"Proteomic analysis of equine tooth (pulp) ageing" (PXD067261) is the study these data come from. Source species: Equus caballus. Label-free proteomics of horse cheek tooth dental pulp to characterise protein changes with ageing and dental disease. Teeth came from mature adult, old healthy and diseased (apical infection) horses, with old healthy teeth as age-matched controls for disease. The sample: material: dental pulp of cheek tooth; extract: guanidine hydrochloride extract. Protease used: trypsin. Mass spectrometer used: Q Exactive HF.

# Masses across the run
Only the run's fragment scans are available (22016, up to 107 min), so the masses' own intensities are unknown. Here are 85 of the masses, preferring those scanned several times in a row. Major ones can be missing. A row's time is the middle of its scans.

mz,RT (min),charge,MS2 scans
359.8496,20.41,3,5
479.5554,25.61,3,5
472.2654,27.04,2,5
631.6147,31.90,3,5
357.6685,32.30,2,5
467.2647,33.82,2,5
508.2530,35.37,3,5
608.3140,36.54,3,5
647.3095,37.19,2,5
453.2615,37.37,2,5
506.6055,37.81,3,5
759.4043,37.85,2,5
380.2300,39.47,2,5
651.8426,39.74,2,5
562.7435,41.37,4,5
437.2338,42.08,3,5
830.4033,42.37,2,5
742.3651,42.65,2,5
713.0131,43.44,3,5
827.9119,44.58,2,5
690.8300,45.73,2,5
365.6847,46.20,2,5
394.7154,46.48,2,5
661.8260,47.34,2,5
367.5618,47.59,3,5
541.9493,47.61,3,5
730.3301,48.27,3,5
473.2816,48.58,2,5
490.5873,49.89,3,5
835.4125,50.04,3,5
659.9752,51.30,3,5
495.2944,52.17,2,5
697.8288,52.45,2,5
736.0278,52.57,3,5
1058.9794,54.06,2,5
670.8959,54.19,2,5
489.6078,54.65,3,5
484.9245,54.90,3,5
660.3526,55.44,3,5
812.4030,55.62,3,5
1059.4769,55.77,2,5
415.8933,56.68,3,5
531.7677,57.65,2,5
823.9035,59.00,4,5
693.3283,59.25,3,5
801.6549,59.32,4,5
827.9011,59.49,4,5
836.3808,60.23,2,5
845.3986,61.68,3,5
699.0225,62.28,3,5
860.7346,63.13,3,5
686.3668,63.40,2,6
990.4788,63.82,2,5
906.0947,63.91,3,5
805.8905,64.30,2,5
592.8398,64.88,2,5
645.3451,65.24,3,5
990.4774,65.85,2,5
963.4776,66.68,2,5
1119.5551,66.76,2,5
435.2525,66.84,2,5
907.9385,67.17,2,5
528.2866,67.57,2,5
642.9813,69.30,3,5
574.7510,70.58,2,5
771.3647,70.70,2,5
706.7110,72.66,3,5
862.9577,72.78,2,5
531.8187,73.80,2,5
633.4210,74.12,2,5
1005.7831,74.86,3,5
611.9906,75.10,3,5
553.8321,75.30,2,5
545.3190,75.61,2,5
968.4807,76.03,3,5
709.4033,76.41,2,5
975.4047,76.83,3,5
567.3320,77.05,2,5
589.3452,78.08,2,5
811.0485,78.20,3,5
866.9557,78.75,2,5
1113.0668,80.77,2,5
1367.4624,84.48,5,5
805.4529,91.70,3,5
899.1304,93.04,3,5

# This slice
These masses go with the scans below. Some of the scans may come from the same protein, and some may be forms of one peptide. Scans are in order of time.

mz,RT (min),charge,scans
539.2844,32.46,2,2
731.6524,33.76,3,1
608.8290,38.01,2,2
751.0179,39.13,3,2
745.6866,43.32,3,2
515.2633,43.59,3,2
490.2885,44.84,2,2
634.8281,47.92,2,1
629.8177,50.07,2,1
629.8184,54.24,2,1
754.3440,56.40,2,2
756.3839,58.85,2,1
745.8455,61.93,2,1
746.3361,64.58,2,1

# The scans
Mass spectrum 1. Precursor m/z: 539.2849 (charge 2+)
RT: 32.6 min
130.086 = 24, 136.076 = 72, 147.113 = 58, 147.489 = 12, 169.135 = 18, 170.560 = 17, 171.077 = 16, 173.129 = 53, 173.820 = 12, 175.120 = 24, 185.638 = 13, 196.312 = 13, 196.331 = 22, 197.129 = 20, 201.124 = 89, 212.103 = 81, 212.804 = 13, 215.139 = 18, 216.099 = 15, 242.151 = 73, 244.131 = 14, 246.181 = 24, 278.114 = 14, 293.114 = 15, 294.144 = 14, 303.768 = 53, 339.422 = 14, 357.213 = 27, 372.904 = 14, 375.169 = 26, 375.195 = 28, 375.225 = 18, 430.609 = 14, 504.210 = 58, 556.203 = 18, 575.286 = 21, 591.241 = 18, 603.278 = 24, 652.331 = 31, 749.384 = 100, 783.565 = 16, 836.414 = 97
Marked peaks: y1-NH3 at 130.086, imm. Y at 136.076, y1 at 147.113, internal LS-CO at 173.129, internal LS at 201.124, internal PN at 212.103, b3 at 242.151, y2 at 246.181, internal NY at 278.114, internal YE at 293.114, y3-H2O at 357.213, internal PNY at 375.169, y6^2 at 375.195, y3 at 375.225, internal PNYE at 504.210, internal PNYEV at 603.278, y5 at 652.331, y6 at 749.384, y7 at 836.414
Proposed sequence: GALSPNYEVK
ID confidence: 0.99
Other contenders: n/a

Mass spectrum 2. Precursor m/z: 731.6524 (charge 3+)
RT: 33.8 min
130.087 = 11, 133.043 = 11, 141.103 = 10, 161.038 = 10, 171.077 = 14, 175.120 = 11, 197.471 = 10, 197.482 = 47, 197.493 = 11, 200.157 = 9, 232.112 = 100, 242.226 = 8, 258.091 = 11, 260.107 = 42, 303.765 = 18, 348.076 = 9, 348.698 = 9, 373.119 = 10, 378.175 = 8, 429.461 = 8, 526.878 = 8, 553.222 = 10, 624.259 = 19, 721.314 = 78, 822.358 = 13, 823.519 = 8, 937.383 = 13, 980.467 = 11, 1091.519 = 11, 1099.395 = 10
Marked peaks: a1 at 133.043, y1 at 175.120, a2 at 232.112, internal PC[+57.0215] at 258.091, b2 at 260.107, internal PC[+57.0215]D at 373.119, y4 at 553.222, y5 at 624.259, y6 at 721.314, y7 at 822.358, y8 at 937.383, b10-H2O at 980.467
Proposed sequence: C[+57.0215]VVVSHTAGSPC[+57.0215]DTPASC[+57.0215]MR as its M+1 isotope
ID confidence: 0.90
Other contenders: n/a

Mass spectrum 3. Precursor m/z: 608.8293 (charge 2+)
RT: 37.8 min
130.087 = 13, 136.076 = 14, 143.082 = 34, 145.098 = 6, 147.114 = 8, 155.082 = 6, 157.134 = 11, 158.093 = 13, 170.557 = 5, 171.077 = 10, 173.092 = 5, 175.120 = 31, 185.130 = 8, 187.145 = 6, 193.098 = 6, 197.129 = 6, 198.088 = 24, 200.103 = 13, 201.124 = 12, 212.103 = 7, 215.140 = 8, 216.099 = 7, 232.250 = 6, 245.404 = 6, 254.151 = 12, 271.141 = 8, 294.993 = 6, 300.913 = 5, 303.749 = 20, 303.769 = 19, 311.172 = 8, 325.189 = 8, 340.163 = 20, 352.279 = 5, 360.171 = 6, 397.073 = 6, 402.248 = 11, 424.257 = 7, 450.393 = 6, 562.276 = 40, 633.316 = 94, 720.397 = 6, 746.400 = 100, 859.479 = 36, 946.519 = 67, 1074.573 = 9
Marked peaks: b2 at 143.082, internal LA-CO at 157.134, y1-NH3 at 158.093, y1 at 175.120, internal LA at 185.130, internal QS-H2O at 198.088, internal AQ at 200.103, internal SL at 201.124, internal QS at 216.099, b3 at 271.141, b4-H2O at 340.163, y4 at 402.248, y5 at 562.276, y6 at 633.316, y7 at 746.400, y8 at 859.479, y9 at 946.519, y10 at 1074.573
Proposed sequence: AAQSLLAC[+57.0215]GVAR
ID confidence: 0.99
Other contenders: n/a

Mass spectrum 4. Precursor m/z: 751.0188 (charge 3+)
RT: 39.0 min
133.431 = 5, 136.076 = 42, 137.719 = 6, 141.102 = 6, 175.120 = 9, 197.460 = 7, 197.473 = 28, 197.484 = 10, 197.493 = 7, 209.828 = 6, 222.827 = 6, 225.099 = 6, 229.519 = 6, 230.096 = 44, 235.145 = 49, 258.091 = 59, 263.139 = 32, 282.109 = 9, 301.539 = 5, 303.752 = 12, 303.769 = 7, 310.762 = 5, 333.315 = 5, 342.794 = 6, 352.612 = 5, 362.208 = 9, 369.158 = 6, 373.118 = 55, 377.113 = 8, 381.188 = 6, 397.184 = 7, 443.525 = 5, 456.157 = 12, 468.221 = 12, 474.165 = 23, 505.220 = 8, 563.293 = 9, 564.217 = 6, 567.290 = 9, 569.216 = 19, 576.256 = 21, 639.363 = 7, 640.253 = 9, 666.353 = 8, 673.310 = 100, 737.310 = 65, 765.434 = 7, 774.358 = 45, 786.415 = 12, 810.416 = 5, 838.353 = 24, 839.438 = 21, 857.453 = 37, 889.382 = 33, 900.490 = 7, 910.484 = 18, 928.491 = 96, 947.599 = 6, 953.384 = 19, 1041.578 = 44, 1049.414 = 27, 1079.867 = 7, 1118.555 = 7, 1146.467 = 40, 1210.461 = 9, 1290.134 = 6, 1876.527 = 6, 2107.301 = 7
Marked peaks: imm. Y at 136.076, y1 at 175.120, internal SH at 225.099, internal PC[+57.0215]-CO at 230.096, a2 at 235.145, internal PC[+57.0215] at 258.091, b2 at 263.139, b3 at 362.208, y6^2 at 369.158, internal PC[+57.0215]D at 373.118, internal C[+57.0215]DT at 377.113, internal HTAA at 381.188, internal SHTA at 397.184, internal PC[+57.0215]DT at 474.165, y4-CH4SO at 505.220, y4 at 569.216, y5-CH4SO at 576.256, y5 at 640.253, y6-CH4SO at 673.310, y6 at 737.310, y7-CH4SO at 774.358, b7 at 786.415, y7 at 838.353, b8-H2O at 839.438, b8 at 857.453, y8-CH4SO at 889.382, a9 at 900.490, b9-H2O at 910.484, b9 at 928.491, y8 at 953.384, b10 at 1041.578, y9-CH4SO at 1049.414, y10-CH4SO at 1146.467, y10 at 1210.461
Proposed sequence: YVVVSHTAAIPC[+57.0215]DTPASC[+57.0215]M[+15.9949]R
ID confidence: 0.99
Other contenders: n/a

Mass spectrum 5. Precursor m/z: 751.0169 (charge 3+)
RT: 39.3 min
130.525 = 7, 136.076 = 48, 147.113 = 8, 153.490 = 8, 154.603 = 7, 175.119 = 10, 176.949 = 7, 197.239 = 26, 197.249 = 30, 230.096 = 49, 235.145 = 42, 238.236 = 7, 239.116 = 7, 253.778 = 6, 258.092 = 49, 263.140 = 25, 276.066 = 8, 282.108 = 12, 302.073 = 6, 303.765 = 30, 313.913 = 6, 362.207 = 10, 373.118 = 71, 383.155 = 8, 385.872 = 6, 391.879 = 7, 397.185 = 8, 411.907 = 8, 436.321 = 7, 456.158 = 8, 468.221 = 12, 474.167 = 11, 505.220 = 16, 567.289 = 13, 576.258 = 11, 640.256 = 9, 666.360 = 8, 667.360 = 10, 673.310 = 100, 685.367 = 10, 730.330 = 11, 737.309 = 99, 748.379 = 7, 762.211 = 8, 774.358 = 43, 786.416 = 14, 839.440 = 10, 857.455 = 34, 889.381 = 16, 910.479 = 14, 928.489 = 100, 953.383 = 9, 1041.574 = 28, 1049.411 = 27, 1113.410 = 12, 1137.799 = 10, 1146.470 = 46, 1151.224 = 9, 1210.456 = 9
Same precursor as scan 4 and at about the same time. Shared peaks include that scan's b8, b9, b10, y1, y5, y6, y8 and y10.
Marked peaks: imm. Y at 136.076, y1 at 175.119, a2 at 235.145, b2 at 263.140, b3 at 362.207, internal PC[+57.0215]D at 373.118, internal SHTA at 397.185, internal PC[+57.0215]DT at 474.167, y4-CH4SO at 505.220, y5-CH4SO at 576.258, y5 at 640.256, b6-H2O at 667.360, y6-CH4SO at 673.310, b6 at 685.367, y6 at 737.309, y7-CH4SO at 774.358, b7 at 786.416, b8-H2O at 839.440, b8 at 857.455, y8-CH4SO at 889.381, b9-H2O at 910.479, b9 at 928.489, y8 at 953.383, b10 at 1041.574, y9-CH4SO at 1049.411, y9 at 1113.410, y10-CH4SO at 1146.470, y10 at 1210.456
Proposed sequence: YVVVSHTAAIPC[+57.0215]DTPASC[+57.0215]M[+15.9949]R
ID confidence: 0.99
Other contenders: n/a

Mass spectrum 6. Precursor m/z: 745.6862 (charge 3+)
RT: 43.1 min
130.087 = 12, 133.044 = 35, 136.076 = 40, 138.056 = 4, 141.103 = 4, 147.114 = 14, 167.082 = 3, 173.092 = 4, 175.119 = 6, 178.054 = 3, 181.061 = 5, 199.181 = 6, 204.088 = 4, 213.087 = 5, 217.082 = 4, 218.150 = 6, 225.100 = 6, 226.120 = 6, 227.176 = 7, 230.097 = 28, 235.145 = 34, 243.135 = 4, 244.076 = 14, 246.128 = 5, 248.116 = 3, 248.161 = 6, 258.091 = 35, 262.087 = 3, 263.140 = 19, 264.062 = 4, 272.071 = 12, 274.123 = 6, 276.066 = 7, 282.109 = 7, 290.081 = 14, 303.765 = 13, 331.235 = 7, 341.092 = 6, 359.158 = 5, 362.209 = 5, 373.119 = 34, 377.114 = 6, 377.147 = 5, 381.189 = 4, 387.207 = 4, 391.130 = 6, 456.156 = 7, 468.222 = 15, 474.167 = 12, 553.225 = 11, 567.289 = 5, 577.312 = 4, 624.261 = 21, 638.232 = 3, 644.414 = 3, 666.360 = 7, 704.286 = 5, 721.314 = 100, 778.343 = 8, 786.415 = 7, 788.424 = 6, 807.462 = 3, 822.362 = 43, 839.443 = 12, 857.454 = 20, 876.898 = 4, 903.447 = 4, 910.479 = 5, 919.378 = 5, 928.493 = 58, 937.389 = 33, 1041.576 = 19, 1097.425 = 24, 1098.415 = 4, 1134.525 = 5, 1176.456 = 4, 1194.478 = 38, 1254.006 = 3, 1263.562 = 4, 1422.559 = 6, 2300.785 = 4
Against scan 5, this peptide measures about 15.99 Da lighter. The peaks in common include scan 5's b2, b3, b7, b8, b9, b10 and y1. Moved by the same mass: scan 5's y5 to 624.261, y6 to 721.314, y8 to 937.389, y9 to 1097.425, y10 to 1194.478.
Marked peaks: imm. C(cam) at 133.044, imm. Y at 136.076, internal TA at 173.092, y1 at 175.119, internal DT at 217.082, internal SH at 225.100, internal PC[+57.0215]-CO at 230.097, a2 at 235.145, internal PC[+57.0215] at 258.091, b2 at 263.140, internal C[+57.0215]D at 276.066, b3 at 362.209, internal PC[+57.0215]D at 373.119, internal C[+57.0215]DT at 377.114, internal HTAA at 381.189, internal PC[+57.0215]DT at 474.167, y4 at 553.225, y5 at 624.261, y6-NH3 at 704.286, y6 at 721.314, b7 at 786.415, y7 at 822.362, b8-H2O at 839.443, b8 at 857.454, b9-H2O at 910.479, y8-H2O at 919.378, b9 at 928.493, y8 at 937.389, b10 at 1041.576, y9 at 1097.425, y10-H2O at 1176.456, y10 at 1194.478
Proposed sequence: YVVVSHTAAIPC[+57.0215]DTPASC[+57.0215]MR
ID confidence: 0.99
Other contenders: n/a

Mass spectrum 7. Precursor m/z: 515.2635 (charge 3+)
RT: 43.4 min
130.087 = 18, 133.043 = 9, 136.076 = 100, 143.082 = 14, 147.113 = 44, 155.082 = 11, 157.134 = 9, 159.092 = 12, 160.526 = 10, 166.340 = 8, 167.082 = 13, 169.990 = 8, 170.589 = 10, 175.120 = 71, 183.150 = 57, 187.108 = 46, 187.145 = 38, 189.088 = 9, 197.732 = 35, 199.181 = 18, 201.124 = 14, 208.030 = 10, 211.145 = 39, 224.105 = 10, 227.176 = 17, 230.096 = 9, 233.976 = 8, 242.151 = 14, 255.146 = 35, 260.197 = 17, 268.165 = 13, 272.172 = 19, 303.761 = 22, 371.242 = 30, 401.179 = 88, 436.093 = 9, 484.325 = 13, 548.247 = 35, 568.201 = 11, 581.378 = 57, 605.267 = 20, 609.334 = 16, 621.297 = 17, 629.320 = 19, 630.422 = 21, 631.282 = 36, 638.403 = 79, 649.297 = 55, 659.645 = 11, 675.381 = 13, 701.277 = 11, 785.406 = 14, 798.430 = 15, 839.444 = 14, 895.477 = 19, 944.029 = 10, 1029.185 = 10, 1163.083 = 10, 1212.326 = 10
Marked peaks: imm. C(cam) at 133.043, internal GP at 155.082, y1 at 175.120, internal PI-CO at 183.150, internal PI at 211.145, y2-NH3 at 255.146, internal GPI at 268.165, y2 at 272.172, y3 at 371.242, b3 at 401.179, y4 at 484.325, b4 at 548.247, y5 at 581.378, a5 at 621.297, b5-H2O at 631.282, y6 at 638.403, b5 at 649.297, y7 at 798.430, y8 at 895.477
Proposed sequence: REDFTPC[+57.0215]GPIVPR
ID confidence: 0.99
Other contenders: n/a

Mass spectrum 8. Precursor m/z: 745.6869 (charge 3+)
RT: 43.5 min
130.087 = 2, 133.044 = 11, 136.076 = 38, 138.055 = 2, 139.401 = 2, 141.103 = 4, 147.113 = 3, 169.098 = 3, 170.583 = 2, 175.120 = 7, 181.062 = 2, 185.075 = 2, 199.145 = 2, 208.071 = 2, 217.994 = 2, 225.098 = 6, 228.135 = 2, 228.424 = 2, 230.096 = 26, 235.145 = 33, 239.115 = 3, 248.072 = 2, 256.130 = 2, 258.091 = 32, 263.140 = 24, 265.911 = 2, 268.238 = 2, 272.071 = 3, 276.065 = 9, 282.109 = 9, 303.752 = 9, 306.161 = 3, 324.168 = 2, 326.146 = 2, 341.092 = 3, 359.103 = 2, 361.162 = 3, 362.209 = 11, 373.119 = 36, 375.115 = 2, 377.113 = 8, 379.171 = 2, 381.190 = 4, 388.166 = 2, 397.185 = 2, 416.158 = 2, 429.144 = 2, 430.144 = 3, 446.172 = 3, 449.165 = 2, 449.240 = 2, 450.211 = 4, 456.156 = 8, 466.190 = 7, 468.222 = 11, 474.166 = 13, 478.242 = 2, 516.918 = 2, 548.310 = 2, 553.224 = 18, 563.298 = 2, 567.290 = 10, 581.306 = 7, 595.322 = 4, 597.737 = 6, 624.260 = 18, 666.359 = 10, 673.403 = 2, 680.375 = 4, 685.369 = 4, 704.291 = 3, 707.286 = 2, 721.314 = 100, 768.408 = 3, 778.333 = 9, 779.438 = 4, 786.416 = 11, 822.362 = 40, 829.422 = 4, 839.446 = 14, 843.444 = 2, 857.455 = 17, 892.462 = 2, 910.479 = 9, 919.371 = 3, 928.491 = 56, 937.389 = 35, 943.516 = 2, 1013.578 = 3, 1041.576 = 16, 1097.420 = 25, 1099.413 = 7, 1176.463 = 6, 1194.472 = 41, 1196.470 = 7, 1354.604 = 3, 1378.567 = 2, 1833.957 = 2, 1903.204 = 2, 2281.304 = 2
The same precursor as scan 6 and at about the same time. The peaks in common include scan 6's y1, y4, y5, y6, y7, y8, y9 and y10.
Marked peaks: imm. C(cam) at 133.044, imm. Y at 136.076, internal PA-CO at 141.103, internal PA at 169.098, y1 at 175.120, internal VV at 199.145, internal SH at 225.098, internal PC[+57.0215]-CO at 230.096, a2 at 235.145, internal HT at 239.115, internal SC[+57.0215] at 248.072, internal PAS at 256.130, internal PC[+57.0215] at 258.091, b2 at 263.140, internal C[+57.0215]D at 276.065, y2 at 306.161, internal VSH at 324.168, internal SHT at 326.146, internal C[+57.0215]DT-H2O at 359.103, y6^2 at 361.162, b3 at 362.209, internal PC[+57.0215]D at 373.119, internal C[+57.0215]DT at 377.113, internal HTAA at 381.190, internal SHTA at 397.185, internal PASC[+57.0215] at 416.158, y3-NH3 at 449.165, y3 at 466.190, internal PC[+57.0215]DT at 474.166, b5 at 548.310, y4 at 553.224, y10^2 at 597.737, y5 at 624.260, b6 at 685.369, y6-NH3 at 704.291, y6 at 721.314, b7-H2O at 768.408, b7 at 786.416, y7 at 822.362, b8-H2O at 839.446, b8 at 857.455, b9-H2O at 910.479, y8-H2O at 919.371, b9 at 928.491, y8 at 937.389, a10 at 1013.578, b10 at 1041.576, y9 at 1097.420, y10-H2O at 1176.463, y10 at 1194.472
Proposed sequence: YVVVSHTAAIPC[+57.0215]DTPASC[+57.0215]MR
ID confidence: 0.99
Other contenders: n/a

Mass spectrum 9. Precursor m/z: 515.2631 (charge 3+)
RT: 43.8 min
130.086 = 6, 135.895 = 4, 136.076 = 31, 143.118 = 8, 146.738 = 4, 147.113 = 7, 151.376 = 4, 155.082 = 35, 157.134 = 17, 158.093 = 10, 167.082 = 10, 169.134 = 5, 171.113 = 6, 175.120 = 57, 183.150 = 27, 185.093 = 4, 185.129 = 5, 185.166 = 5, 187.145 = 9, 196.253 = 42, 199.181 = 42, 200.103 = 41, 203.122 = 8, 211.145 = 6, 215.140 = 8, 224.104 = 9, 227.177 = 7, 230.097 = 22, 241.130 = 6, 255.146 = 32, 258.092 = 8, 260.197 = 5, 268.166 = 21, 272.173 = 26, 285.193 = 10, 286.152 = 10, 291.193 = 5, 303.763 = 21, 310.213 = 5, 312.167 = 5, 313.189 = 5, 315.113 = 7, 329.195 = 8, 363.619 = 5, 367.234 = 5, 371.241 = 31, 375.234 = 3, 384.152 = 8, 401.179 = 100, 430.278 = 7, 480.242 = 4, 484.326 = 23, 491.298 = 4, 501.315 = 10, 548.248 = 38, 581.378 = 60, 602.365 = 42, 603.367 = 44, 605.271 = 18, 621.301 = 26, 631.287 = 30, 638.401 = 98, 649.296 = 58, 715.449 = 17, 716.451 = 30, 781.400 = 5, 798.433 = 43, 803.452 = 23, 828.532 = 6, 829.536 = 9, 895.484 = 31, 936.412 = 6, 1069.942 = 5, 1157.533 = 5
The same precursor as scan 7 and at about the same time. Shared peaks include scan 7's y1, y2, y3, y4, y5, y6, y7 and y8.
Marked peaks: internal GP at 155.082, y1-NH3 at 158.093, y1 at 175.120, internal PI-CO at 183.150, internal PI at 211.145, internal PC[+57.0215]-CO at 230.097, y2-NH3 at 255.146, internal PC[+57.0215] at 258.092, internal GPI at 268.166, y2 at 272.173, b2 at 286.152, y5^2 at 291.193, internal PIV at 310.213, internal PC[+57.0215]G at 315.113, internal GPIV at 367.234, y3 at 371.241, b3-NH3 at 384.152, b3 at 401.179, y4 at 484.326, b4 at 548.248, y5 at 581.378, y11-NH3^2 at 621.301, b5-H2O at 631.287, y6 at 638.401, b5 at 649.296, y7-NH3 at 781.400, y7 at 798.433, y8 at 895.484
Proposed sequence: REDFTPC[+57.0215]GPIVPR
ID confidence: 0.99
Other contenders: n/a

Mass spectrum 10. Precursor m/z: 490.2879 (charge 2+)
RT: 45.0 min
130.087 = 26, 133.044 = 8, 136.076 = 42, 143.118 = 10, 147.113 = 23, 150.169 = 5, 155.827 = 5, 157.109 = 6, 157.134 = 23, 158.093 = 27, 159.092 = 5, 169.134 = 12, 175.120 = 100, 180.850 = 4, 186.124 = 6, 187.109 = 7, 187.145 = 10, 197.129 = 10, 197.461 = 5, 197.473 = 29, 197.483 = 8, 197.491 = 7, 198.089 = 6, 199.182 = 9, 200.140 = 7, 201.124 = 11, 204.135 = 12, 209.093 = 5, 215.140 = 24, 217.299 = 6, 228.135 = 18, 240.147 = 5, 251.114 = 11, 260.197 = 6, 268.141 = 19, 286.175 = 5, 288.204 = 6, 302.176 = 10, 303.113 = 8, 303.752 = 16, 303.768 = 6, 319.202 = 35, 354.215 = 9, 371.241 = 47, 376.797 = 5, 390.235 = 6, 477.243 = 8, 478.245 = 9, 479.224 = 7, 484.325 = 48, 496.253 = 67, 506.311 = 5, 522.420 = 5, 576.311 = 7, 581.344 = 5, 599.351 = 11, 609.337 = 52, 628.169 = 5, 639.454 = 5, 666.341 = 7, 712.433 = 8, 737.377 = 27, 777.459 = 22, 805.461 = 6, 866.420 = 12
Marked peaks: y1-H2O at 157.109, y1-NH3 at 158.093, internal PV-CO at 169.134, y1 at 175.120, internal PV at 197.129, a2 at 240.147, b2-NH3 at 251.114, b2 at 268.141, y3-NH3 at 354.215, y3 at 371.241, b4-H2O at 478.245, b4-NH3 at 479.224, y4 at 484.325, b4 at 496.253, y5-H2O at 581.344, y5 at 599.351, b5 at 609.337, y6 at 712.433, a7 at 777.459, b7 at 805.461
Proposed sequence: [-17.0265]-QRLDLPVR
ID confidence: 0.99
Other contenders: n/a

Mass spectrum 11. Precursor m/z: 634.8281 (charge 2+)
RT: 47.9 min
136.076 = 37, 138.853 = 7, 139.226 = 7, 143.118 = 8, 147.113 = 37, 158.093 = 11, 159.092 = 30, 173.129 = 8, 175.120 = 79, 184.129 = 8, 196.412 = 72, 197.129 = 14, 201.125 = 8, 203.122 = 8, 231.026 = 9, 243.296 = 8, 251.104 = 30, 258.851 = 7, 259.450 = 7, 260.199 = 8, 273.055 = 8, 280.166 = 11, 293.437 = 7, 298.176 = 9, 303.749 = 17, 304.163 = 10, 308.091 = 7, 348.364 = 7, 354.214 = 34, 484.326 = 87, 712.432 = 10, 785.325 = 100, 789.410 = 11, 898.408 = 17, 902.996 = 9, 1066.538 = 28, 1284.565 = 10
Against scan 10, this peptide measures about 289.08 Da heavier. The peaks in common include that scan's y1, y4 and y6. Shifted by that mass: that scan's b4 to 785.325 (b6 here), b5 to 898.408 (b7 here).
Marked peaks: y1-NH3 at 158.093, y1 at 175.120, internal PV at 197.129, b2 at 273.055, y3-NH3 at 354.214, y4 at 484.326, y6 at 712.432, b6 at 785.325, b7 at 898.408
Proposed sequence: C[+39.9949]EQRLDLPVR
ID confidence: 0.75
Other contenders: another sequence or form, 0.25

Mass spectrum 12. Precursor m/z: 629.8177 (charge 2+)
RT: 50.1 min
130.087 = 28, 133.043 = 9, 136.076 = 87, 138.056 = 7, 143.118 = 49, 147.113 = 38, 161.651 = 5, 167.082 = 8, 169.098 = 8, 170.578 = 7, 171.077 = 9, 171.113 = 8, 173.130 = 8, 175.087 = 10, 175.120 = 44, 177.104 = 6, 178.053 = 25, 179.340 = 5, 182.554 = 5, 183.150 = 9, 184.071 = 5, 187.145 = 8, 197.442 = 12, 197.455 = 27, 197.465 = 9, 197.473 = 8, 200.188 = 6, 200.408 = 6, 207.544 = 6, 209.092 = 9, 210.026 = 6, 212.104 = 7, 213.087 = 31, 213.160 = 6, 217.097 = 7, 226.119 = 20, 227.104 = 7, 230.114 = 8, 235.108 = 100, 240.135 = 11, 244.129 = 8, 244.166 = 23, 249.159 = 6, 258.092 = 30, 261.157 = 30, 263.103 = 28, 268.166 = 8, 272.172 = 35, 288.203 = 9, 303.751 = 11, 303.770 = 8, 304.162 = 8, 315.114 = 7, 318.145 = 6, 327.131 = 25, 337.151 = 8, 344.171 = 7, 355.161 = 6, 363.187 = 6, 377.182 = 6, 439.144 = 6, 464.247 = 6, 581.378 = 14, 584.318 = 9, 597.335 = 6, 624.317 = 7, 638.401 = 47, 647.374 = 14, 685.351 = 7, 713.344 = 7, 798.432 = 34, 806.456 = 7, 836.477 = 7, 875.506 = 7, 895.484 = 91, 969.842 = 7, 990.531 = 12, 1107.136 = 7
Relative to scan 9, the neutral mass is about 285.15 Da lighter. The peaks in common include scan 9's y1, y2, y5, y6, y7 and y8. Moved by the same mass: scan 9's b4 to 263.103 (b2 here).
Marked peaks: imm. C(cam) at 133.043, y1 at 175.120, a2 at 235.108, b2 at 263.103, internal GPI at 268.166, y2 at 272.172, internal PC[+57.0215]G at 315.114, y5 at 581.378, internal PC[+57.0215]GPIV at 624.317, y6 at 638.401, y7 at 798.432, y8 at 895.484
Proposed sequence: DFTPC[+57.0215]GPIVPR
ID confidence: 0.99
Other contenders: n/a

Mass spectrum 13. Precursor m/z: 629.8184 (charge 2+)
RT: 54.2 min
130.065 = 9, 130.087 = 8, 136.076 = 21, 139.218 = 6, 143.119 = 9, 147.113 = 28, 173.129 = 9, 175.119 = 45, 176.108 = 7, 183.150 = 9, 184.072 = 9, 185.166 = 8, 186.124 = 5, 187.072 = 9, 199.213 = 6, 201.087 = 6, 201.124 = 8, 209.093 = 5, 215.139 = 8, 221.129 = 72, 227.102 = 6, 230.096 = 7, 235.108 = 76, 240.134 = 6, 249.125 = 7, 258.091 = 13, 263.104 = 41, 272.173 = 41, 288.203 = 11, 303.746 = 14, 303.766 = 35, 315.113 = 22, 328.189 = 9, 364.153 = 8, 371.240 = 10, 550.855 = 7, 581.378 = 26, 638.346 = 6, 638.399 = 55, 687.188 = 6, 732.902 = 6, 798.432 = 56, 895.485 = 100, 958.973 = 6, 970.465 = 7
Same precursor as scan 12, but 4 min later. Shared peaks include that scan's b2, y1, y2, y5, y6, y7 and y8.
Marked peaks: y1 at 175.119, internal FT-CO at 221.129, internal PC[+57.0215]-CO at 230.096, a2 at 235.108, internal FT at 249.125, internal PC[+57.0215] at 258.091, b2 at 263.104, y2 at 272.173, internal PC[+57.0215]G at 315.113, b3 at 364.153, y3 at 371.240, y5 at 581.378, y6 at 638.399, y7 at 798.432, y8 at 895.485
Proposed sequence: DFTPC[+57.0215]GPIVPR
ID confidence: 0.99
Other contenders: n/a

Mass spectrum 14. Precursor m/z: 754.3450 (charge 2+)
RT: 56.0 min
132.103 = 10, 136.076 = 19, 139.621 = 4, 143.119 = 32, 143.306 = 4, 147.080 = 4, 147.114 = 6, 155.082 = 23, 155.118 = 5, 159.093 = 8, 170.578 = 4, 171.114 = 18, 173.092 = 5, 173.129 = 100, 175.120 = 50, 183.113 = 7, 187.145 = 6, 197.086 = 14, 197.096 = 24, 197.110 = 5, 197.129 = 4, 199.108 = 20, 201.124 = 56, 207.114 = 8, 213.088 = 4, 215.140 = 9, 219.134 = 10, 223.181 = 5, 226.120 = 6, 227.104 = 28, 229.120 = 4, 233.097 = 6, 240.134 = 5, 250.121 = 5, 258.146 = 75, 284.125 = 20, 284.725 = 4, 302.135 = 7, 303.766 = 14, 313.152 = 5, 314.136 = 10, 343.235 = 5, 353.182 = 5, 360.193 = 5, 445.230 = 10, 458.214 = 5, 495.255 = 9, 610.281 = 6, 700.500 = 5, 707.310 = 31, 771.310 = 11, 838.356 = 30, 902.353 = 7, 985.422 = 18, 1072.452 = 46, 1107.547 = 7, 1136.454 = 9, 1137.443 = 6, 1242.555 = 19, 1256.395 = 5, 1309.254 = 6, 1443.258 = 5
Marked peaks: imm. Y at 136.076, a2 at 173.129, y1 at 175.120, b2-H2O at 183.113, b2 at 201.124, b3-H2O at 240.134, b3 at 258.146, y6-CH4SO at 707.310, y6 at 771.310, y7-CH4SO at 838.356, y7 at 902.353, y8-CH4SO at 985.422, y9-CH4SO at 1072.452, y9 at 1136.454, y11-CH4SO at 1242.555
Proposed sequence: SIGISFMGNYM[+15.9949]DR as its M+1 isotope
ID confidence: 0.85
Other contenders: SIGISFM[+15.9949]GNYMDR as its M+1 isotope, 0.15
The peaks do not settle the modification site.

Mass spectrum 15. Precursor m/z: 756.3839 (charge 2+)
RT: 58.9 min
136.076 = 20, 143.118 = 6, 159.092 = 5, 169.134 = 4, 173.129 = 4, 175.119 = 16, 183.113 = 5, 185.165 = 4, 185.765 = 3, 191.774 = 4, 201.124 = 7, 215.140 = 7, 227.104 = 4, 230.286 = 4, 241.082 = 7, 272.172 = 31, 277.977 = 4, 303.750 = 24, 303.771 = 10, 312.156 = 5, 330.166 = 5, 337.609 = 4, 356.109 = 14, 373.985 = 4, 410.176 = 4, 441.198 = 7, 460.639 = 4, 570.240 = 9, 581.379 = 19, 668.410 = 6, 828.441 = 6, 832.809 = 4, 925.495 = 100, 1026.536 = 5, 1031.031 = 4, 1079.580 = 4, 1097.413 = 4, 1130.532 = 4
Marked peaks: y1 at 175.119, internal LT at 215.140, b2-NH3 at 241.082, y2 at 272.172, internal DLT-H2O at 312.156, internal DLT at 330.166, b3-NH3 at 356.109, b5-NH3 at 570.240, y5 at 581.379, y6 at 668.410, y7 at 828.441, y8 at 925.495, y9 at 1026.536
Proposed sequence: QEDLTPC[+57.0215]SPIVPR
ID confidence: 0.99
Other contenders: n/a

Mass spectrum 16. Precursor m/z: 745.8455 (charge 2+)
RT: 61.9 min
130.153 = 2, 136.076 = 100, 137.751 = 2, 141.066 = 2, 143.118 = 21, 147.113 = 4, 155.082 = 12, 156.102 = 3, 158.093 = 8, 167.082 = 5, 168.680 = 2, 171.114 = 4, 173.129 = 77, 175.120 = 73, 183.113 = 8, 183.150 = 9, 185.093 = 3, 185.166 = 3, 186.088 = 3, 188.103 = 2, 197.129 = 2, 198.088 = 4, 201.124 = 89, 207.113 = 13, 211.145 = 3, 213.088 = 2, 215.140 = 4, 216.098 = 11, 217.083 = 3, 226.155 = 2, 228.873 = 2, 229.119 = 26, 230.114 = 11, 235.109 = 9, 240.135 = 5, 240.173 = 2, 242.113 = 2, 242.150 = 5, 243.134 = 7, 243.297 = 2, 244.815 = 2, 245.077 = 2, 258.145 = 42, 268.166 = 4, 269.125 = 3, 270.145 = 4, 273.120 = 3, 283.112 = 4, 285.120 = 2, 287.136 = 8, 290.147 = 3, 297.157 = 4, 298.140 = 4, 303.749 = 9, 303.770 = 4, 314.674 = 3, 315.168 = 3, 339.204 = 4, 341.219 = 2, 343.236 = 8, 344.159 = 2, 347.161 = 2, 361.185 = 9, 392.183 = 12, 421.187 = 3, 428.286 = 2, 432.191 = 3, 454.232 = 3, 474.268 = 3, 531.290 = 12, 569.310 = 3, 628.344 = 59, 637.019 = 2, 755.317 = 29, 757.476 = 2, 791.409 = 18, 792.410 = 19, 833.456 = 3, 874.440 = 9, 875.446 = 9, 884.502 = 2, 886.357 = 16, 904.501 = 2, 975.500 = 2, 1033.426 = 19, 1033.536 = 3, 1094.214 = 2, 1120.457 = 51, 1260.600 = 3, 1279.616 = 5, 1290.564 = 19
Marked peaks: imm. Y at 136.076, internal IG-CO at 143.118, y1-NH3 at 158.093, internal IG at 171.114, a2 at 173.129, y1 at 175.120, b2-H2O at 183.113, b2 at 201.124, internal SF-CO at 207.113, internal SF at 235.109, b3-H2O at 240.135, b3 at 258.145, y2-NH3 at 273.120, y2 at 290.147, y3 at 421.187, y6 at 755.317, y7 at 886.357, y8 at 1033.426, y9 at 1120.457, y11 at 1290.564
Proposed sequence: SIGISFMGNYMDR
ID confidence: 0.99
Other contenders: n/a
Further peaks fit a co-eluting peptide: DLYANTVLSGGTTM[+15.9949]YPGIADR [z=3] - b2 at 229.119, y3 at 361.185, b3 at 392.183, y4 at 474.268, y5 at 531.290, y6 at 628.344, y7 at 791.409

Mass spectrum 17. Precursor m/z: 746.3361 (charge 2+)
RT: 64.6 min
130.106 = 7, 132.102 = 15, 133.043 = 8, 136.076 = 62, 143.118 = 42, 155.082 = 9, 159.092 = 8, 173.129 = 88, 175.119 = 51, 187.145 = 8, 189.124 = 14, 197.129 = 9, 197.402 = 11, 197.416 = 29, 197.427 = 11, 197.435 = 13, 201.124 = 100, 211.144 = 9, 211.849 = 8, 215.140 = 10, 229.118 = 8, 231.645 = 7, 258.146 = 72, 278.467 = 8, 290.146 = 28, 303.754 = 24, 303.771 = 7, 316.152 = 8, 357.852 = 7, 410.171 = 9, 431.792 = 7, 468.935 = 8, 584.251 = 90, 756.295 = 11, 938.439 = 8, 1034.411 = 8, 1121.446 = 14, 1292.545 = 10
Compared with scan 16, this peptide measures about 0.98 Da heavier. Recurring here: scan 16's b2, b3, y1 and y2. Moved by the same mass: scan 16's y6 to 756.295, y8 to 1034.411, y9 to 1121.446.
Marked peaks: imm. Y at 136.076, a2 at 173.129, y1 at 175.119, b2 at 201.124, b3 at 258.146, y2 at 290.146, y4 at 584.251, y6 at 756.295, y8 at 1034.411, y9 at 1121.446
Proposed sequence: SIGISFMGN[+0.9840]YMDR
ID confidence: 0.98
Other contenders: n/a

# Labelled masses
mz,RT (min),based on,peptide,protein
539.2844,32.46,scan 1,GALSPNYEVK,a variant or close relative of Peptidoglycan-recognition protein (F6QB61)
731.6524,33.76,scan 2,C[+57.0215]VVVSHTAGSPC[+57.0215]DTPASC[+57.0215]MR as its M+1 isotope,a variant or close relative of Peptidoglycan-recognition protein (F6QB61)
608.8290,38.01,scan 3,AAQSLLAC[+57.0215]GVAR,Peptidoglycan-recognition protein (F6QB61)
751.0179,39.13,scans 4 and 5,YVVVSHTAAIPC[+57.0215]DTPASC[+57.0215]M[+15.9949]R,Peptidoglycan-recognition protein (F6QB61)
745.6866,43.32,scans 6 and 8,YVVVSHTAAIPC[+57.0215]DTPASC[+57.0215]MR,Peptidoglycan-recognition protein (F6QB61)
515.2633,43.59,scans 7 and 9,REDFTPC[+57.0215]GPIVPR,Peptidoglycan-recognition protein (F6QB61)
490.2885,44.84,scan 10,[-17.0265]-QRLDLPVR,Peptidoglycan-recognition protein (F6QB61)
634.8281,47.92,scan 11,C[+39.9949]EQRLDLPVR (uncertain),"Peptidoglycan-recognition protein (F6QB61), if the peptide is right"
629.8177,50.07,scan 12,DFTPC[+57.0215]GPIVPR,Peptidoglycan-recognition protein (F6QB61)
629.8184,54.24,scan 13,DFTPC[+57.0215]GPIVPR,Peptidoglycan-recognition protein (F6QB61)
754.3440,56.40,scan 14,SIGISFMGNYM[+15.9949]DR as its M+1 isotope (site uncertain),Peptidoglycan-recognition protein (F6QB61)
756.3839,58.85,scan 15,QEDLTPC[+57.0215]SPIVPR,a variant or close relative of Peptidoglycan-recognition protein (F6QB61)
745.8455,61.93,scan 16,SIGISFMGNYMDR,Peptidoglycan-recognition protein (F6QB61)
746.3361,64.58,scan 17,SIGISFMGN[+0.9840]YMDR,Peptidoglycan-recognition protein (F6QB61)

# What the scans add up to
- Scans 1, 2, 3, 4, 5, 6, 7, 8, 9, 10, 12, 13, 14, 15, 16 and 17: 9 peptides of Peptidoglycan-recognition protein (LOC100071074, F6QB61) or of its close relatives. Scan 11 may belong here too.